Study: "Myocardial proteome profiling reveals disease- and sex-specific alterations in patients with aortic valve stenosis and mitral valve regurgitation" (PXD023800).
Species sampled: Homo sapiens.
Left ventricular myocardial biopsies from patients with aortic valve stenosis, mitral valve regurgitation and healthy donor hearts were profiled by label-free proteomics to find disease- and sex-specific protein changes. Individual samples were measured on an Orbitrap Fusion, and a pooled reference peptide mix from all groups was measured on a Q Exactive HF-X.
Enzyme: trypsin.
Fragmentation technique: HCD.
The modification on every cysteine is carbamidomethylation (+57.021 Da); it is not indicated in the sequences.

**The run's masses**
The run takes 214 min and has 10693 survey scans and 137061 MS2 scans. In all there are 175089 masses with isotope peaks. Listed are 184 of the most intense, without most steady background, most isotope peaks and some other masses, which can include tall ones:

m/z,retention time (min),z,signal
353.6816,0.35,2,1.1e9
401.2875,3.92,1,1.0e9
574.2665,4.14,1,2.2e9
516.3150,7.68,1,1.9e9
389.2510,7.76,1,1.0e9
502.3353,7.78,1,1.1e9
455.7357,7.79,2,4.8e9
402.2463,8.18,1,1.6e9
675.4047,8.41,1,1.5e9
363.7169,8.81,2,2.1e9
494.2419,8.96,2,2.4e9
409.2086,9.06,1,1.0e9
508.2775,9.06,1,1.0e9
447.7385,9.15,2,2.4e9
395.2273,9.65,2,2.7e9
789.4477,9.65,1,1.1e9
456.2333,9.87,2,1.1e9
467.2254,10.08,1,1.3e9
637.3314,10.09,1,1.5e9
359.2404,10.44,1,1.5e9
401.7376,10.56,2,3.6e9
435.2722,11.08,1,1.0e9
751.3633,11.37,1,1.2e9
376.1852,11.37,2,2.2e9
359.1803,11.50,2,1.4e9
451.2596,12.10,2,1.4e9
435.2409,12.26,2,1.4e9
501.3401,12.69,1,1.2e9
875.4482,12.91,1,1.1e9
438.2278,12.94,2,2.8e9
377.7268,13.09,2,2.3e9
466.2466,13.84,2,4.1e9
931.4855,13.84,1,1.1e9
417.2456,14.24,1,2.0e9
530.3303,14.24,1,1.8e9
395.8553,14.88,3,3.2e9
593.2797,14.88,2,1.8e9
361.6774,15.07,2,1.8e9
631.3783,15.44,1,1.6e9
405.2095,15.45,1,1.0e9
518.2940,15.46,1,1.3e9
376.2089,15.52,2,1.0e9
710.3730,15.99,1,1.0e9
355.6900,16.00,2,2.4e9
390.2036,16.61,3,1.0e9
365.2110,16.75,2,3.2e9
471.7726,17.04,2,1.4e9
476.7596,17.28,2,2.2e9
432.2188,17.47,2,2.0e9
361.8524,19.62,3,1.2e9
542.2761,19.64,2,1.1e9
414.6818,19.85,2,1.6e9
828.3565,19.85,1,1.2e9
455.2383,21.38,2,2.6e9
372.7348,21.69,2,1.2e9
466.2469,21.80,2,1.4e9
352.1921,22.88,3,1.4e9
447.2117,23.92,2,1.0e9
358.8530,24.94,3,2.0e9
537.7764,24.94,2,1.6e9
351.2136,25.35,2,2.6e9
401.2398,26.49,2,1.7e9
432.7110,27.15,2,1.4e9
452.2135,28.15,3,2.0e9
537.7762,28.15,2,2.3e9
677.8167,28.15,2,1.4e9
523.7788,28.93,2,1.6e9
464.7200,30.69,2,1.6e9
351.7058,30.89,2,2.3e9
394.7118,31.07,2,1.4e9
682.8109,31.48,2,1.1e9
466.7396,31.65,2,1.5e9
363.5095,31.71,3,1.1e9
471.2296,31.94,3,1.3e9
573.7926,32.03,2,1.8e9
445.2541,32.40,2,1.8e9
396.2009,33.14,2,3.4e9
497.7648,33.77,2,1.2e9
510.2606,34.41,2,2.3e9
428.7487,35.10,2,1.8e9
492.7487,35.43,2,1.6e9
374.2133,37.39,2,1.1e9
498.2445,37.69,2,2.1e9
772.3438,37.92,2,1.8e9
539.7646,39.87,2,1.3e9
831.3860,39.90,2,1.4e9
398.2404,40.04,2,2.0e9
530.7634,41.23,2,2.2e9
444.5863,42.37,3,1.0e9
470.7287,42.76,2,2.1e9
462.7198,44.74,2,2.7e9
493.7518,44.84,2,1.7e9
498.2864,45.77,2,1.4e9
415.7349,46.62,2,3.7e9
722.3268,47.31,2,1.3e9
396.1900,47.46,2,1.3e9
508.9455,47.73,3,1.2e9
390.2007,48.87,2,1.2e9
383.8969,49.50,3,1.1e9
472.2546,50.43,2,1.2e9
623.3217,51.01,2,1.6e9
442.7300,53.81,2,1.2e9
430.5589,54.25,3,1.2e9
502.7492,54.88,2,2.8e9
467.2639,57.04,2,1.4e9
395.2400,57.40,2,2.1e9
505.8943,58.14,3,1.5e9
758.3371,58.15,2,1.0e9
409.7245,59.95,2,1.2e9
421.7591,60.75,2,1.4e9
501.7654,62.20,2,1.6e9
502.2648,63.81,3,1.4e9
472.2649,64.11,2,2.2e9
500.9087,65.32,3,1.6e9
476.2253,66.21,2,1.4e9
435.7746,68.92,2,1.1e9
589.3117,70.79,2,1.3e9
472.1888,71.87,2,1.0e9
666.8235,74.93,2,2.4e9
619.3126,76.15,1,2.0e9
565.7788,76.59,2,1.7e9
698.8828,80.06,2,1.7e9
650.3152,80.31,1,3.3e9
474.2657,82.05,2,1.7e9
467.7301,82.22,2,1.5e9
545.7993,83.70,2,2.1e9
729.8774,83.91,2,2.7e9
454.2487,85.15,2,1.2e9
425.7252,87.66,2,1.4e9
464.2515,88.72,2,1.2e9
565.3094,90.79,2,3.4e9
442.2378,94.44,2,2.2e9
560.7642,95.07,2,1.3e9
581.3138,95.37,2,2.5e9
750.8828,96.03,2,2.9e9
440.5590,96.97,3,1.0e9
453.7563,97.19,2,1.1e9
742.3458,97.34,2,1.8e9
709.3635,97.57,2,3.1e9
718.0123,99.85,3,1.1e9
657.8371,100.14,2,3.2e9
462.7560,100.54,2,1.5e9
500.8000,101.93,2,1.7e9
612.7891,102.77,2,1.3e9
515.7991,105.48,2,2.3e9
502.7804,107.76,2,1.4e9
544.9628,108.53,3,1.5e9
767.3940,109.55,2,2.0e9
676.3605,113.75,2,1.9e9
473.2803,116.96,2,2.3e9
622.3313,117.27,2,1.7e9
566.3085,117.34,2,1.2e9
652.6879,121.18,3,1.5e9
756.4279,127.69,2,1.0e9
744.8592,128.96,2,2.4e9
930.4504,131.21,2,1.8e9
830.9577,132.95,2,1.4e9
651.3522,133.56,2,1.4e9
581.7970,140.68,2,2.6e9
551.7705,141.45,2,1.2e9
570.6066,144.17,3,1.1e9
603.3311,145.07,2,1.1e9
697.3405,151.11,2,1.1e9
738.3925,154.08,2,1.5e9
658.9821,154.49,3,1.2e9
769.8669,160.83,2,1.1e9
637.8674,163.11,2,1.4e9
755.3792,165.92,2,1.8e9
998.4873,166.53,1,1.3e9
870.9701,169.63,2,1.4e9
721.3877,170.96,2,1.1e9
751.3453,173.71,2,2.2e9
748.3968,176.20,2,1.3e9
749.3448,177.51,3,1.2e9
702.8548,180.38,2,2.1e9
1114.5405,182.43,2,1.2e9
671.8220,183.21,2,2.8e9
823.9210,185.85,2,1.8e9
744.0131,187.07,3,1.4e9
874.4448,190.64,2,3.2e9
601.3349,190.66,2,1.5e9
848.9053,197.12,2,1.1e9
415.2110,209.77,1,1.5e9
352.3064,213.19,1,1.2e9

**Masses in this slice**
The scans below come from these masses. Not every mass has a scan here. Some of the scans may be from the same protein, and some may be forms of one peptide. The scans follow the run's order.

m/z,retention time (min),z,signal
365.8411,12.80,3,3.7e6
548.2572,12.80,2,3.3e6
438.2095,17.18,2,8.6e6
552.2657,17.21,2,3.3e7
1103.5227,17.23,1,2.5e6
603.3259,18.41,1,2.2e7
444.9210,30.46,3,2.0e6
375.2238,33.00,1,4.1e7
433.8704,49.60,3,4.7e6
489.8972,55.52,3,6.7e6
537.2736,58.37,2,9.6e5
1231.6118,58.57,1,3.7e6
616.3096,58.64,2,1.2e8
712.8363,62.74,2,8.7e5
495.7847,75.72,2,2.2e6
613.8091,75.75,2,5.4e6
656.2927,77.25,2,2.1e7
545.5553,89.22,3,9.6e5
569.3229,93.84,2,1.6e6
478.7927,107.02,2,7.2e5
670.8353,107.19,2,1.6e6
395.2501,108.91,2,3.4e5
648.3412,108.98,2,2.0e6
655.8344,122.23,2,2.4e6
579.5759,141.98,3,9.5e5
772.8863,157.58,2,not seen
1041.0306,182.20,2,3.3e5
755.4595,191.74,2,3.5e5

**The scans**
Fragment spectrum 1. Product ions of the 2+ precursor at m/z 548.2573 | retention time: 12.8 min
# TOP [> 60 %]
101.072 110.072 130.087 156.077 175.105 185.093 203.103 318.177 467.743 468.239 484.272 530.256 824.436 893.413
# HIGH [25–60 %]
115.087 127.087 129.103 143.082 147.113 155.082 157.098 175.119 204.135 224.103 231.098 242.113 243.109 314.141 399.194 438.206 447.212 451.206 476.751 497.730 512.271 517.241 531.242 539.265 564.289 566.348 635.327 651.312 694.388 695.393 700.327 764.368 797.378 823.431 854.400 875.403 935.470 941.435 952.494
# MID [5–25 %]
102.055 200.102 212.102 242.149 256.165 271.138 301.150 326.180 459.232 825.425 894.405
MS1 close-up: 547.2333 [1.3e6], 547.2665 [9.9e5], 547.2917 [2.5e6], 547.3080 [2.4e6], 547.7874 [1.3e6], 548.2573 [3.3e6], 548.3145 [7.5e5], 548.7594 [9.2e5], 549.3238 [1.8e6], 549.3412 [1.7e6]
Peaks accounted for:
156.077,y1
243.109,y2
451.206,y4
564.289,y5
635.327,y6
764.368,y7
893.413,y8
447.212,y8^2
497.730,y9^2
203.103,b2
875.403,y8-18
438.206,y8-18^2
185.093,b2-18
102.055,Imm-E
110.072,Imm-H
First choice: TTEEALHASH
Reliability: almost certain, 99%

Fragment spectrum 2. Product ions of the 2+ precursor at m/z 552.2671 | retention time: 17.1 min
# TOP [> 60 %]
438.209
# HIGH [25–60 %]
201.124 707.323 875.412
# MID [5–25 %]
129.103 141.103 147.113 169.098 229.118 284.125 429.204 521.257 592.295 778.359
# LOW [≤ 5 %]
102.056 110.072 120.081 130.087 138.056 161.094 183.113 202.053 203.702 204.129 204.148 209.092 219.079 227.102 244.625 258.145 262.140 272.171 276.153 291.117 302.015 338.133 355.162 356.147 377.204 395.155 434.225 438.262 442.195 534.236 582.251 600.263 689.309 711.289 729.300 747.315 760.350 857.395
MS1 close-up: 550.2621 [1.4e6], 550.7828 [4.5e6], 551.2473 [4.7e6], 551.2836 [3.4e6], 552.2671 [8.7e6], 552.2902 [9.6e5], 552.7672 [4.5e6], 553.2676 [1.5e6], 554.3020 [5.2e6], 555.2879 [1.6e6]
Peaks accounted for:
147.113,y1
276.153,y2
377.204,y3
434.225,y4
521.257,y5
592.295,y6
707.323,y7
778.359,y8
875.412,y9
438.209,y9^2
229.118,b2
129.103,y1-18
130.087,y1-17
258.145,y2-18
689.309,y7-18
760.350,y8-18
857.395,y9-18
429.204,y9-18^2
201.124,a2
141.103,int. PA-28
169.098,int. PA
209.092,int. EP-18
227.102,int. EP
284.125,int. PAD
355.162,int. PADA
442.195,int. PADAS
102.056,Imm-E
First choice: VEPADASGTEK
Reliability: almost certain, 99%

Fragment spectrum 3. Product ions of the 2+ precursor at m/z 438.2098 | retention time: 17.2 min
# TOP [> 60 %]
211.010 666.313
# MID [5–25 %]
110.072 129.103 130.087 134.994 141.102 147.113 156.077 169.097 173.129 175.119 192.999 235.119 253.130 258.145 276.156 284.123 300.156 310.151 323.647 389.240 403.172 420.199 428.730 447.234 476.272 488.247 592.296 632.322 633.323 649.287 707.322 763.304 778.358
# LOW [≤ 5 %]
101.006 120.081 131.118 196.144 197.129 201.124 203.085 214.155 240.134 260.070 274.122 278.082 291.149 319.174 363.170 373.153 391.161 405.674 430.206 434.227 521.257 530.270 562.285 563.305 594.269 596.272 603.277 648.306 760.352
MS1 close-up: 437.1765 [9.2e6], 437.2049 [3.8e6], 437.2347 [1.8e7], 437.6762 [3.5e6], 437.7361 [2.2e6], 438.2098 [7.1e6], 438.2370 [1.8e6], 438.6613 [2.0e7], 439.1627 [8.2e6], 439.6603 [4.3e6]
Relative to scan 2, this peptide measures about 228.11 Da lighter. The two peak together, so the shorter may have broken off the longer in the ion source. The peaks in common include that scan's y1, y2, y4, y5, y6, y7 and y8.
Peaks accounted for:
147.113,y1
276.156,y2
434.227,y4
521.257,y5
592.296,y6
707.322,y7
778.358,y8
169.097,b2
284.123,b3
129.103,y1-18
130.087,y1-17
258.145,y2-18
760.352,y8-18
141.102,a2
First choice: PADASGTEK
Reliability: almost certain, 99%

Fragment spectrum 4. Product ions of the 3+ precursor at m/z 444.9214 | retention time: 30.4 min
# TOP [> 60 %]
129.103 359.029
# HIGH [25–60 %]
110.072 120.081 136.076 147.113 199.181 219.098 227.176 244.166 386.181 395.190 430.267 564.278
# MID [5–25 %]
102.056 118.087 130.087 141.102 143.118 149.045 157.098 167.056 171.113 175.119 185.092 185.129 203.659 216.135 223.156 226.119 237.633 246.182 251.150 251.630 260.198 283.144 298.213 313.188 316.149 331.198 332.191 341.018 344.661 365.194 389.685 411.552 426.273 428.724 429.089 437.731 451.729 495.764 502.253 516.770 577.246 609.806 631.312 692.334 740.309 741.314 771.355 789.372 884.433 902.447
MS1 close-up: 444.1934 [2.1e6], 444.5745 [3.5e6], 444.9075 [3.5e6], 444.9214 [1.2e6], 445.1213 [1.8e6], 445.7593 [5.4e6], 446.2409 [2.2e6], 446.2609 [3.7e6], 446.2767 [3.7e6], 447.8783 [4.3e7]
Peaks accounted for:
147.113,y1
244.166,y2
389.685,b7^2
495.764,b9^2
129.103,y1-18
130.087,y1-17
141.102,a2
110.072,Imm-H
136.076,Imm-Y
First choice: PAATHHYLVVPK
Reliability: about even, 50%
Competing matches: anything else (about even, 50%)

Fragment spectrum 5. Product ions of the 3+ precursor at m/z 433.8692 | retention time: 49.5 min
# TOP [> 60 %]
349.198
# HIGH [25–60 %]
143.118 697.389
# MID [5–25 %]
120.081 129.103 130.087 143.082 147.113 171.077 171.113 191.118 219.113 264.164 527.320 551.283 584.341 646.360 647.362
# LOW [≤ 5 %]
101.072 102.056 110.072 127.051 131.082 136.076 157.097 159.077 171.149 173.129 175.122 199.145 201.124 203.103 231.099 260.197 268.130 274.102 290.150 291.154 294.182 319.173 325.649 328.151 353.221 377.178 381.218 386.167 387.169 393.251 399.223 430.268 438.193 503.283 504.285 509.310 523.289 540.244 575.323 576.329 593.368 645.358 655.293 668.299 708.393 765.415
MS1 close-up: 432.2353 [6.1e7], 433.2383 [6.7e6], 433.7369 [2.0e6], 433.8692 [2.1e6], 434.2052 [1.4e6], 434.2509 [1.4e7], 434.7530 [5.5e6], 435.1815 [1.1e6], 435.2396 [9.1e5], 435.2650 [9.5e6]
Peaks accounted for: none made
First choice: unassigned

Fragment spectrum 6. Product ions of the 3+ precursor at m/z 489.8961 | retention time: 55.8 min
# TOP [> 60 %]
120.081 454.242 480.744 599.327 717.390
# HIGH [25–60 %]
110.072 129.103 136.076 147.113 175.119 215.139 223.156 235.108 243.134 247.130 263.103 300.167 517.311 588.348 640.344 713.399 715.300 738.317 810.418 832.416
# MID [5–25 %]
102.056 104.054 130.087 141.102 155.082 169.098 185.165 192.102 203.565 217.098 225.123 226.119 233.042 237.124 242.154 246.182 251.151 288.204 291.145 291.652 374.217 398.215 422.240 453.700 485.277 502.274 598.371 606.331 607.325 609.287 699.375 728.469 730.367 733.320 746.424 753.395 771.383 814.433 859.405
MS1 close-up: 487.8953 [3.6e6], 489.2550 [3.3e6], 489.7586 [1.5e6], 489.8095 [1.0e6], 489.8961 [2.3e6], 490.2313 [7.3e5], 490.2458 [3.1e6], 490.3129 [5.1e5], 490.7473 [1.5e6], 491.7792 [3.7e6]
Peaks accounted for:
175.119,y1
374.217,y3
502.274,y4
599.327,y5
300.167,y5^2
730.367,y6
859.405,y7
738.317,b6
291.652,y5-17^2
398.215,b4-98
640.344,b6-98
771.383,b7-98
102.056,Imm-E
104.054,Imm-M
First choice: RAS[Phospho]TIEMPQQAR
Reliability: about even, 60%
Competing matches: RAST[Phospho]IEMPQQAR (less likely, 35%)

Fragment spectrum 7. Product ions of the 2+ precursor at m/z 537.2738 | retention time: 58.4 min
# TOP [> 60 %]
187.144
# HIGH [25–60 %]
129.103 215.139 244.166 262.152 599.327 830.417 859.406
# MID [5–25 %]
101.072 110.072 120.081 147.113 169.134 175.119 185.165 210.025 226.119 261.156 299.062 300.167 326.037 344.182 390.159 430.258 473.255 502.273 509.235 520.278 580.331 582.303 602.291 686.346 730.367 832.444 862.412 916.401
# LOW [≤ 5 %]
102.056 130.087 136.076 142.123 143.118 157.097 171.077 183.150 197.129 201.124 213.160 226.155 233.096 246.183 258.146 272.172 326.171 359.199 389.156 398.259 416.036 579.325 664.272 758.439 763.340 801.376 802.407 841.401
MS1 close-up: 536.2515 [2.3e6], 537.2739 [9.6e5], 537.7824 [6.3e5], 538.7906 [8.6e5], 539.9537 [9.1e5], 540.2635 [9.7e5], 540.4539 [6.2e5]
Peaks accounted for:
175.119,y1
502.273,y4
599.327,y5
300.167,y5^2
730.367,y6
859.406,y7
215.139,b2
344.182,b3
582.303,y5-17
841.401,y7-18
197.129,b2-18
326.171,b3-18
187.144,a2
226.119,int. PQ
101.072,Imm-Q
102.056,Imm-E
First choice: TIEMPQQAR
Reliability: almost certain, 99%

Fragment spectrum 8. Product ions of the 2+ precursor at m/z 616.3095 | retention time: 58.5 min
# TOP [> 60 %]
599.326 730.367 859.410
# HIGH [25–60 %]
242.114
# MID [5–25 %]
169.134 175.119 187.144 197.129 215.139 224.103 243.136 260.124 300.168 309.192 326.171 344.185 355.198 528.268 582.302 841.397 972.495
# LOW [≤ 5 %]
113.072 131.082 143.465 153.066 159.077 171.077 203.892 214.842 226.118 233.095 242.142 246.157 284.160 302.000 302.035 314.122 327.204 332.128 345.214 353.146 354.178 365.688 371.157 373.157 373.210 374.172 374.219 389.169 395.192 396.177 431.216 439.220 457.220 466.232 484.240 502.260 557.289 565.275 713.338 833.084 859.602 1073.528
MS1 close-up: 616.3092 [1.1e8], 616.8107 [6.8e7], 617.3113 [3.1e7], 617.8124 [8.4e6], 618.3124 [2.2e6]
Relative to scan 7, this peptide measures about 158.07 Da heavier. Shared peaks include scan 7's y1, y5, y5^2, y6 and y7. Moved by the same mass: that scan's b2 to 373.210 (b4 here).
Peaks accounted for:
175.119,y1
246.157,y2
374.219,y3
599.326,y5
300.168,y5^2
730.367,y6
365.688,y6^2
859.410,y7
972.495,y8
159.077,b2
260.124,b3
373.210,b4
582.302,y5-17
713.338,y6-17
841.397,y7-18
528.268,y9-18^2
242.114,b3-18
355.198,b4-18
484.240,b5-18
131.082,a2
345.214,a4
187.144,int. TI-28
197.129,int. TI-18
215.139,int. TI
226.118,int. PQ
243.136,int. IE
326.171,int. TIE-18
344.185,int. TIE
354.178,int. PQQ
431.216,int. STIE
First choice: ASTIEMPQQAR
Reliability: almost certain, 99%

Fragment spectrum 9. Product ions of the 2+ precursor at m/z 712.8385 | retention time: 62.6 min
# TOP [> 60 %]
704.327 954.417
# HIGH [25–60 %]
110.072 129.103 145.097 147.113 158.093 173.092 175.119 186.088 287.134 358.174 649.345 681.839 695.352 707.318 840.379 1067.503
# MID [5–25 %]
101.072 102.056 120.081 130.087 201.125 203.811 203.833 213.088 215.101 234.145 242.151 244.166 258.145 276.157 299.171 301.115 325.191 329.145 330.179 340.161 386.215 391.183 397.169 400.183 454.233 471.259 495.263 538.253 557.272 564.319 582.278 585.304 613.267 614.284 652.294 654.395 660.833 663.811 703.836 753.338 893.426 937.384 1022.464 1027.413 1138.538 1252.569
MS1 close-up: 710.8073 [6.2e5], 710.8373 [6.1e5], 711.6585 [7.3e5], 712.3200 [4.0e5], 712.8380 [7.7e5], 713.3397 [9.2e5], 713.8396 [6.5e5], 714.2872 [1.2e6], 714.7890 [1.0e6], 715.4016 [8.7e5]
Peaks accounted for:
147.113,y1
276.157,y2
391.183,y3
538.253,y4
652.294,y5
753.338,y6
840.379,y7
954.417,y8
1067.503,y9
1138.538,y10
1252.569,y11
173.092,b2
287.134,b3
358.174,b4
471.259,b5
585.304,b6
129.103,y1-18
130.087,y1-17
258.145,y2-18
937.384,y8-17
340.161,b4-18
454.233,b5-17
145.097,a2
330.179,a4
703.836,precursor-18^2
704.327,precursor-17^2
158.093,int. AN-28
186.088,int. AN
299.171,int. NAL
102.056,Imm-E
120.081,Imm-F
First choice: TANALNSTNFDEK
Reliability: almost certain, 99%

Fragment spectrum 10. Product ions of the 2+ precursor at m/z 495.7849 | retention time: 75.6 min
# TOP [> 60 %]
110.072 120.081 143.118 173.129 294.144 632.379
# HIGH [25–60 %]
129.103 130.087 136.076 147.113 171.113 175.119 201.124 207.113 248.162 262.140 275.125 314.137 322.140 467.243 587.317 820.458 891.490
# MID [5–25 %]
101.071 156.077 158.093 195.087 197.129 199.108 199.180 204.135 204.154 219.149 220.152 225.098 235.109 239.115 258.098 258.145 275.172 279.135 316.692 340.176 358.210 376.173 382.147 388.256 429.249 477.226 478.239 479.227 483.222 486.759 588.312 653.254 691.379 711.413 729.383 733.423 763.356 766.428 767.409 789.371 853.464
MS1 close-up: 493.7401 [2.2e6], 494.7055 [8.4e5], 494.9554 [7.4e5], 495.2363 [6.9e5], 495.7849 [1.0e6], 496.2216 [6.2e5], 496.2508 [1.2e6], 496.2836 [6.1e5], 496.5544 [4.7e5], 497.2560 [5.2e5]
Peaks accounted for:
147.113,y1
204.135,y2
275.172,y3
388.256,y4
632.379,y6
316.692,y6^2
733.423,y7
820.458,y8
891.490,y9
171.113,b2
258.145,b3
129.103,y1-18
130.087,y1-17
358.210,y7-18^2
143.118,a2
429.249,int. PFLA
120.081,Imm-F
First choice: VASTPFLAGK
Reliability: almost certain, 99%

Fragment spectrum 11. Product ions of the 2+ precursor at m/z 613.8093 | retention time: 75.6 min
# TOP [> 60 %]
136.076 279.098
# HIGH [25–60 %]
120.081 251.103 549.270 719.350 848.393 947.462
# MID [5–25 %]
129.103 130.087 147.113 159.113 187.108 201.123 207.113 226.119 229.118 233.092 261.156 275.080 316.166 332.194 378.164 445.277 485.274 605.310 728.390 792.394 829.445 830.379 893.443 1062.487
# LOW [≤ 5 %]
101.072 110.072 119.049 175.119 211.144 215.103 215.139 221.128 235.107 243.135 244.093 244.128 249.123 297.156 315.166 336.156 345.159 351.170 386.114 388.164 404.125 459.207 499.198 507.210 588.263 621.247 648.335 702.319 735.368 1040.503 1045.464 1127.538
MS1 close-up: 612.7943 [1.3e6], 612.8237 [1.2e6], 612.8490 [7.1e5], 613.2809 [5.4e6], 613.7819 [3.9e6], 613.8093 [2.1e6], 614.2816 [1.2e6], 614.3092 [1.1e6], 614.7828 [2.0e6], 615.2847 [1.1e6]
Peaks accounted for:
147.113,y1
351.170,y3
549.270,y5
648.335,y6
735.368,y7
792.394,y8
893.443,y9
1040.503,y10
1127.538,y11
187.108,b2
129.103,y1-18
130.087,y1-17
485.274,y5-64
728.390,y8-64
829.445,y9-64
316.166,b3-18
1062.487,b11-18
159.113,a2
226.119,int. GSV-18
244.128,int. GSV
336.156,int. SFT
120.081,Imm-F
First choice: VSFTGSVPTGM[Oxidation]K
Reliability: almost certain, 99%

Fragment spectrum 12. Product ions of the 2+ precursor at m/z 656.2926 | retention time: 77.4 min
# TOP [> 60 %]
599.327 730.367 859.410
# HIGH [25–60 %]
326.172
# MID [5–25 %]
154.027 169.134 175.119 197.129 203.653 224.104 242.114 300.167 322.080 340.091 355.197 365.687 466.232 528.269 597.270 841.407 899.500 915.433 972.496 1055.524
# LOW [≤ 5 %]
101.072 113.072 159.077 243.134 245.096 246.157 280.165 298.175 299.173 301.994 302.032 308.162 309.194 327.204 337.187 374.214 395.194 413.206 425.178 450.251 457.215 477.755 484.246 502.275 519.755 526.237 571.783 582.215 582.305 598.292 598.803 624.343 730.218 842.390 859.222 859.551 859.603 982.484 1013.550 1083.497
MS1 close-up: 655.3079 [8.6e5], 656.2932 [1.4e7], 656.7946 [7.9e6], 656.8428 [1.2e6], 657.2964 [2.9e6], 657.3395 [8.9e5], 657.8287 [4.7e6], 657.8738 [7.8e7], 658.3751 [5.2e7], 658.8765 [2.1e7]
Compared with scan 8, the neutral mass is about 79.97 Da heavier. Shared peaks include scan 8's y2, y3, y5, y5^2, y6, y6^2, y7 and y8. Moved by the same mass: scan 8's b3 to 340.091.
Peaks accounted for:
175.119,y1
246.157,y2
374.214,y3
502.275,y4
599.327,y5
300.167,y5^2
730.367,y6
365.687,y6^2
859.410,y7
972.496,y8
159.077,b2
340.091,b3
582.215,b5
582.305,y5-17
841.407,y7-18
842.390,y7-17
1055.524,y9-98
528.269,y9-98^2
571.783,y10-98^2
242.114,b3-98
322.080,b3-18
355.197,b4-98
484.246,b5-98
243.134,int. IE
101.072,Imm-Q
First choice: AST[Phospho]IEMPQQAR
Reliability: almost certain, 98%

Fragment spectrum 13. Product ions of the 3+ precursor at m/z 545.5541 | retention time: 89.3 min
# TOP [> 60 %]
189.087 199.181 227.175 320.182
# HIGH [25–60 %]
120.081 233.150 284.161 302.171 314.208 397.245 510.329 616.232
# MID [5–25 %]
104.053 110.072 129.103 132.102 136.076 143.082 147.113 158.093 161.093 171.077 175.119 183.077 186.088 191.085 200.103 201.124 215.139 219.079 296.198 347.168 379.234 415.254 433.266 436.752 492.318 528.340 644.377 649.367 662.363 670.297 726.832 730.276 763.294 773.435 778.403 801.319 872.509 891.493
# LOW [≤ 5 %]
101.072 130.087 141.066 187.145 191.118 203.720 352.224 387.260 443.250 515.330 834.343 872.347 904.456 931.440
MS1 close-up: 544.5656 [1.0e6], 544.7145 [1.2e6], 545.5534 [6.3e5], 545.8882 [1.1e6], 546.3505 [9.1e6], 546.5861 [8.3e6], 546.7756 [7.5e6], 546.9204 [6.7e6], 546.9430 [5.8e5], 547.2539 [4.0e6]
Peaks accounted for:
175.119,y1
347.168,y3
616.232,y6
763.294,y7
834.343,y8
730.276,b7
801.319,b8
872.347,b9
158.093,y1-17
110.072,Imm-H
120.081,Imm-F
First choice: SGEHDFGAAFDGD[Dehydrated]GDR
Reliability: less likely, 20%
Competing matches: SGEHDFGAAFD[Dehydrated]GDGDR (less likely, 20%); anything else (about even, 60%)

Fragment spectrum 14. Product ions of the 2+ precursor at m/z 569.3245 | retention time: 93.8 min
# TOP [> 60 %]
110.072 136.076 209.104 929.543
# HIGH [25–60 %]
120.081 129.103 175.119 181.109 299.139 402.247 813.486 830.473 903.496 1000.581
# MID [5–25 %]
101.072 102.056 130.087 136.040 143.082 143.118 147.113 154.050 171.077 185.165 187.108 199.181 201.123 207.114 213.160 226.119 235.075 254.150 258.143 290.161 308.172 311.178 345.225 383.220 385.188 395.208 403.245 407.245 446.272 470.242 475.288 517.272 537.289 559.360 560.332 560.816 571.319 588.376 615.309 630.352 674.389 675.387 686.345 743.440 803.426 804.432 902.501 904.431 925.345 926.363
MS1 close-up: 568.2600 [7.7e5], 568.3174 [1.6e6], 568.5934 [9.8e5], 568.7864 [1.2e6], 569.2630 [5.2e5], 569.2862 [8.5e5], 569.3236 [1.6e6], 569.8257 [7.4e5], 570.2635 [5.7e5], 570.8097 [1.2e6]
Peaks accounted for:
175.119,y1
345.225,y3
402.247,y4
517.272,y5
630.352,y6
743.440,y7
830.473,y8
929.543,y9
1000.581,y10
209.104,b2
308.172,b3
395.208,b4
290.161,b3-18
181.109,a2
560.816,precursor-17^2
187.108,int. VS
201.123,int. SL
258.143,int. AVS
110.072,Imm-H
First choice: HAVSLLDGGLR
Reliability: almost certain, 99%

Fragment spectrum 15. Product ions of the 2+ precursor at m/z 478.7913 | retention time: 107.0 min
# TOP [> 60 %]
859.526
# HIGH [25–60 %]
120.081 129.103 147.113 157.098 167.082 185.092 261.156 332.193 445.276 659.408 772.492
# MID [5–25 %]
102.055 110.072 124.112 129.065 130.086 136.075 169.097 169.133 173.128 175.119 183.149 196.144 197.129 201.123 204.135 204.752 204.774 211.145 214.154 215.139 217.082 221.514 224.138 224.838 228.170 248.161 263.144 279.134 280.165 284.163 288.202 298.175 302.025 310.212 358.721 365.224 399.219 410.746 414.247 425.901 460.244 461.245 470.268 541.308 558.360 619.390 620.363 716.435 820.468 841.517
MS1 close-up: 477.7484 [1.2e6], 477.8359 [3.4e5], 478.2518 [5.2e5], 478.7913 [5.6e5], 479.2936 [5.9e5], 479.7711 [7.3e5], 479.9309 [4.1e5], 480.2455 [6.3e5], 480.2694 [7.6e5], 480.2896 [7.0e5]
Peaks accounted for:
147.113,y1
204.135,y2
261.156,y3
332.193,y4
445.276,y5
558.360,y6
659.408,y7
772.492,y8
859.526,y9
185.092,b2
298.175,b3
399.219,b4
129.103,y1-18
130.086,y1-17
841.517,y9-18
167.082,b2-18
280.165,b3-18
157.098,a2
129.065,int. AG
173.128,int. SL-28
197.129,int. LT-18
201.123,int. SL
215.139,int. LT
First choice: PSLTILAGGK
Reliability: almost certain, 99%

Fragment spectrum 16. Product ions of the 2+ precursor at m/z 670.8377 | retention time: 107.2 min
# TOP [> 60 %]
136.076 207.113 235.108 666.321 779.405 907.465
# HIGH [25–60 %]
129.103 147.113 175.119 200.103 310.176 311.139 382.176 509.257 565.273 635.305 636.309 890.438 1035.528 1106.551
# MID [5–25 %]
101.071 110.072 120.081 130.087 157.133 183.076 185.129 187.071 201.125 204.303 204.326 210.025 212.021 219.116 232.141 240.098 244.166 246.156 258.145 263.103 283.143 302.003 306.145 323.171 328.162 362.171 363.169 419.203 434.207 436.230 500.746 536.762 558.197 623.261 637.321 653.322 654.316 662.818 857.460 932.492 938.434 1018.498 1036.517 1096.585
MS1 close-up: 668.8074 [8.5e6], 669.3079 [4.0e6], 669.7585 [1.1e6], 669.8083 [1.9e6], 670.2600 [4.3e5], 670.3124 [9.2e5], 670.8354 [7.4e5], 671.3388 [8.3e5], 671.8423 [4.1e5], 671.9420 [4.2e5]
Peaks accounted for:
175.119,y1
246.156,y2
436.230,y3
565.273,y4
666.321,y5
779.405,y6
907.465,y7
1035.528,y8
1106.551,y9
235.108,b2
306.145,b3
434.207,b4
419.203,y3-17
890.438,y7-17
1018.498,y8-17
509.257,y8-18^2
207.113,a2
200.103,int. AQ
328.162,int. AQQ
363.169,int. YAQ
101.071,Imm-Q
136.076,Imm-Y
First choice: AYAQQLTEW[Trp->Kynurenin]AR
Reliability: highly likely, 90%

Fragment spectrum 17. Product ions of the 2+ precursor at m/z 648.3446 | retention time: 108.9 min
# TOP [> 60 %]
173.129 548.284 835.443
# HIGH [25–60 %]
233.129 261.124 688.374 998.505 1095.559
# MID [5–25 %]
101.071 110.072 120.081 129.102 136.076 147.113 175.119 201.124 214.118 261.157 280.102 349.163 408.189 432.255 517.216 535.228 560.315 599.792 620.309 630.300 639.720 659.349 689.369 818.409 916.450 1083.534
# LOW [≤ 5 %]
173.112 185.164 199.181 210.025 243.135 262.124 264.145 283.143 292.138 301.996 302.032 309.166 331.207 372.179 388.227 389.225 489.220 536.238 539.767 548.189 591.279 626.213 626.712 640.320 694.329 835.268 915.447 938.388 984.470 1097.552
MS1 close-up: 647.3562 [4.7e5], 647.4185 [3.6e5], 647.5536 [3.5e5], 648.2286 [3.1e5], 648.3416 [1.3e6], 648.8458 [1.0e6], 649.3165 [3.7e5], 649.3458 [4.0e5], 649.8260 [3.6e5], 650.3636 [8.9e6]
Peaks accounted for:
175.119,y1
331.207,y3
432.255,y4
560.315,y5
688.374,y6
835.443,y7
998.505,y8
1095.559,y9
548.284,y9^2
201.124,b2
818.409,y7-17
539.767,y9-17^2
173.129,a2
233.129,int. PY-28
261.124,int. PY
408.189,int. PYF
101.071,Imm-Q
120.081,Imm-F
136.076,Imm-Y
First choice: SIPYFQQTGVR
Reliability: almost certain, 99%

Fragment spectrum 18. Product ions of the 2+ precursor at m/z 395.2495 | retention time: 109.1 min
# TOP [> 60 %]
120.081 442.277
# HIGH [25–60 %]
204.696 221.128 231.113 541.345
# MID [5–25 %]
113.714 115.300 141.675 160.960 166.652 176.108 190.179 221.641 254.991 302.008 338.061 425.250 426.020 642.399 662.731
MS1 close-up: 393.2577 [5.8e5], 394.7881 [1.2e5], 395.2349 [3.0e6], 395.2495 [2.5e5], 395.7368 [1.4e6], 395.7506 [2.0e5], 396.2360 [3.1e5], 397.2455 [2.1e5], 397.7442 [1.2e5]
Peaks accounted for: none made
First choice: unassigned

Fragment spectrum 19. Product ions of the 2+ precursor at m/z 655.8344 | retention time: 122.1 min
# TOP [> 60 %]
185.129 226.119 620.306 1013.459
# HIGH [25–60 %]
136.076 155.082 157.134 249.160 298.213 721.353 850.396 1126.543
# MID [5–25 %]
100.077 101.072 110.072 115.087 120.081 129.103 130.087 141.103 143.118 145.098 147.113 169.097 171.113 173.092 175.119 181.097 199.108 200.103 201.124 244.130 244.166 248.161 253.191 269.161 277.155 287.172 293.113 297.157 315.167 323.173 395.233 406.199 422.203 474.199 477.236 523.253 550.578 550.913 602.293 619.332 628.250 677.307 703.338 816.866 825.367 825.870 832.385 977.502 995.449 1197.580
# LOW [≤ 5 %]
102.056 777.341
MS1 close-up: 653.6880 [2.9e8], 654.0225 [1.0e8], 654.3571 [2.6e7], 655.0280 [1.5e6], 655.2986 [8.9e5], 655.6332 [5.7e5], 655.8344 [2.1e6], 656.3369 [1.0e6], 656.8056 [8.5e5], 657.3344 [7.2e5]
Peaks accounted for:
147.113,y1
422.203,y3
523.253,y4
620.306,y5
721.353,y6
850.396,y7
1013.459,y8
1126.543,y9
1197.580,y10
185.129,b2
298.213,b3
129.103,y1-18
130.087,y1-17
602.293,y5-18
703.338,y6-18
832.385,y7-18
995.449,y8-18
157.134,a2
171.113,int. TP-28
181.097,int. TP-18
199.108,int. TP
249.160,int. LY-28
277.155,int. LY
293.113,int. YE
406.199,int. LYE
474.199,int. PTGW[Dioxidation]
477.236,int. ALYE
102.056,Imm-E
136.076,Imm-Y
First choice: IALYETPTGW[Dioxidation]K
Reliability: highly likely, 90%

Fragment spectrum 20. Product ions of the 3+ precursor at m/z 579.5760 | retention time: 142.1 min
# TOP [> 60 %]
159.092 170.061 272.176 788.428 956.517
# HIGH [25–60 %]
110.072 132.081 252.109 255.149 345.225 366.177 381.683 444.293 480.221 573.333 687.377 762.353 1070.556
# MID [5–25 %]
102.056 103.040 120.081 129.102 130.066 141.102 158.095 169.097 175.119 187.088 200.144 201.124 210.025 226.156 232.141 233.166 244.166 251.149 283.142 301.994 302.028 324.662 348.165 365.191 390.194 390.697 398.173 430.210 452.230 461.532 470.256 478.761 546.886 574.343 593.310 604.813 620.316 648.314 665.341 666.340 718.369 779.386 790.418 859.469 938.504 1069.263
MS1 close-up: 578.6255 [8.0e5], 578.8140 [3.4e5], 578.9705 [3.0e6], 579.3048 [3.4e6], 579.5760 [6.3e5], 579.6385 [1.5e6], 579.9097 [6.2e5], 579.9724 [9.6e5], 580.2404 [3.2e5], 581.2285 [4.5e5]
Peaks accounted for: none made
First choice: no reliable match

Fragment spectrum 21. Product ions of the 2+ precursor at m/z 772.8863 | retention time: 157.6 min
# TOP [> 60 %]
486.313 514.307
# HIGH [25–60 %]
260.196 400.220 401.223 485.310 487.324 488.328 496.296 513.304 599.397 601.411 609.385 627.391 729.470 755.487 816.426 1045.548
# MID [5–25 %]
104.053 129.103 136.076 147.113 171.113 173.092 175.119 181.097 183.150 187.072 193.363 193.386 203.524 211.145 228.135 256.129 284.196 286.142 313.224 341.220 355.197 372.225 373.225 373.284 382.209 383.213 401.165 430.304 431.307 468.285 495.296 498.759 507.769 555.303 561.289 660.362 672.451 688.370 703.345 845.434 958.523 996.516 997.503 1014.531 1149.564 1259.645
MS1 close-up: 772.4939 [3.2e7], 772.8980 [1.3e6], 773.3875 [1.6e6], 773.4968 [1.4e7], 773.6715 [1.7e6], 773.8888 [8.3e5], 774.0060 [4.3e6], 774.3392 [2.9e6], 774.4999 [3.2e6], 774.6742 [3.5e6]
Peaks accounted for: none made
First choice: unassigned
Seems to contain ions of: GEVDVSLANVEGDLK (2+), giving y1 147.113, b2 187.072, y2 260.196, b3 286.142, b4 401.165, y5 561.289, y8 845.434, y9 958.523, y10 1045.548, y12 1259.645

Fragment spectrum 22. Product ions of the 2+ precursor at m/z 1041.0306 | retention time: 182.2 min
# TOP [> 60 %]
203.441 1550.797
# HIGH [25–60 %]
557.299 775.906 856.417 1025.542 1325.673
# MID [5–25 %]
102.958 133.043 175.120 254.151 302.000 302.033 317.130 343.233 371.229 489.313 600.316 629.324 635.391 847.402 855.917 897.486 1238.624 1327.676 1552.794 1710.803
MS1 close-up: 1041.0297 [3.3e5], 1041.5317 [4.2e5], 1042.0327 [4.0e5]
Peaks accounted for:
175.120,y1
635.391,y5
897.486,y7
1025.542,y8
1325.673,y11
1550.797,y13
775.906,y13^2
1710.803,y14
855.917,y14^2
371.229,b4
847.402,y14-17^2
254.151,b3-18
343.233,a4
317.130,int. GVC
133.043,Imm-C(cam)
856.417,y14^2 isotope
First choice: LTGVCPQSNVQFDFLTVR
Reliability: highly likely, 90%

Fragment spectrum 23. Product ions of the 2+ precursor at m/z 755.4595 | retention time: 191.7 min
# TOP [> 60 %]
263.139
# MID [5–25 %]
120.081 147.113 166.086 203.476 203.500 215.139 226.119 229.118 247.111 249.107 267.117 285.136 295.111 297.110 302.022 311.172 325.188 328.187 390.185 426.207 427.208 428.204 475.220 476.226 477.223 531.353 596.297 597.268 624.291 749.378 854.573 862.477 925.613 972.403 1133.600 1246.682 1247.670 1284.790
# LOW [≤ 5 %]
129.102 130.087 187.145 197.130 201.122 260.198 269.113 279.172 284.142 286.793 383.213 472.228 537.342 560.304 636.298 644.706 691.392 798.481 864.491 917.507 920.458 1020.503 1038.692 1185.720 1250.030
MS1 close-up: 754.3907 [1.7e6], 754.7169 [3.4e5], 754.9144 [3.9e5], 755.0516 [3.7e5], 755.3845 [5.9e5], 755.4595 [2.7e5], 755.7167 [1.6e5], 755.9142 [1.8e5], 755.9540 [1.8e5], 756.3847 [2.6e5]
Peaks accounted for:
147.113,y1
260.198,y2
531.353,y5
854.573,y8
925.613,y9
1038.692,y10
1185.720,y11
1284.790,y12
226.119,b2
325.188,b3
472.228,b4
129.102,y1-18
130.087,y1-17
First choice: PQVM[Oxidation]LAPLISIALK
Reliability: highly likely, 90%

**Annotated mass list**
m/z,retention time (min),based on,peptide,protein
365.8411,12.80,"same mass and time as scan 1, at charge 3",TTEEALHASH,NDUFA13
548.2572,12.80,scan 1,TTEEALHASH,NDUFA13
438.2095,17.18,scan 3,PADASGTEK,ALDH9A1
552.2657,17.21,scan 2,VEPADASGTEK,ALDH9A1
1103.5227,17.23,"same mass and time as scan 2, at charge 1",VEPADASGTEK,ALDH9A1
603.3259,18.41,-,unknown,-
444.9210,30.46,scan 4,PAATHHYLVVPK (uncertain),"HINT3, if the peptide is right"
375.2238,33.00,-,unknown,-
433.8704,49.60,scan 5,unknown,-
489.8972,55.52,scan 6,RAS[Phospho]TIEMPQQAR (site uncertain),PLN
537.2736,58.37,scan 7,TIEMPQQAR,PLN
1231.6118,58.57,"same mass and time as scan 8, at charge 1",ASTIEMPQQAR,PLN
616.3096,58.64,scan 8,ASTIEMPQQAR,PLN
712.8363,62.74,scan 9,TANALNSTNFDEK,ABCA8
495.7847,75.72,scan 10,VASTPFLAGK,ABCA8
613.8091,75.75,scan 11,VSFTGSVPTGM[Oxidation]K,ALDH9A1
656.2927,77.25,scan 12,AST[Phospho]IEMPQQAR,PLN
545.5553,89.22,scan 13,SGEHDFGAAFDGD[Dehydrated]GDR (only a guess),"PGM1, if the peptide is right"
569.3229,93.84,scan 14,HAVSLLDGGLR,MPST
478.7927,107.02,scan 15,PSLTILAGGK,ALDH4A1
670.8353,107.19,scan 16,AYAQQLTEW[Trp->Kynurenin]AR,PACSIN2
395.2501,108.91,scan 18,unknown,-
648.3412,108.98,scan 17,SIPYFQQTGVR,PGM1
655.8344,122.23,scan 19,IALYETPTGW[Dioxidation]K,PGM1
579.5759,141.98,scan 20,unknown,-
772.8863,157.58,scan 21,unknown,-
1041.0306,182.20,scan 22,LTGVCPQSNVQFDFLTVR,ABCA8
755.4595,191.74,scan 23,PQVM[Oxidation]LAPLISIALK,PGM1

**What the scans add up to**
- Scans 2, 3 and 11: 3 peptides of 4-trimethylaminobutyraldehyde dehydrogenase (ALDH9A1, P49189). These scans cover residues 20-30 and 228-239 of its 494 residues.
- Scans 6, 7, 8 and 12: 3 peptides of Phospholamban (PLN, P26678). These scans cover residues 14-25 of its 52 residues.
- Scans 9, 10 and 22: 3 peptides of ABC-type organic anion transporter ABCA8 (ABCA8, O94911). These scans cover residues 93-102, 559-576 and 1265-1277 of its 1621 residues.
- Scans 17, 19 and 23: 3 peptides of Phosphoglucomutase-1 (PGM1, P36871). These scans cover residues 319-329, 350-360 and 532-545 of its 562 residues. Scan 13 may belong here too.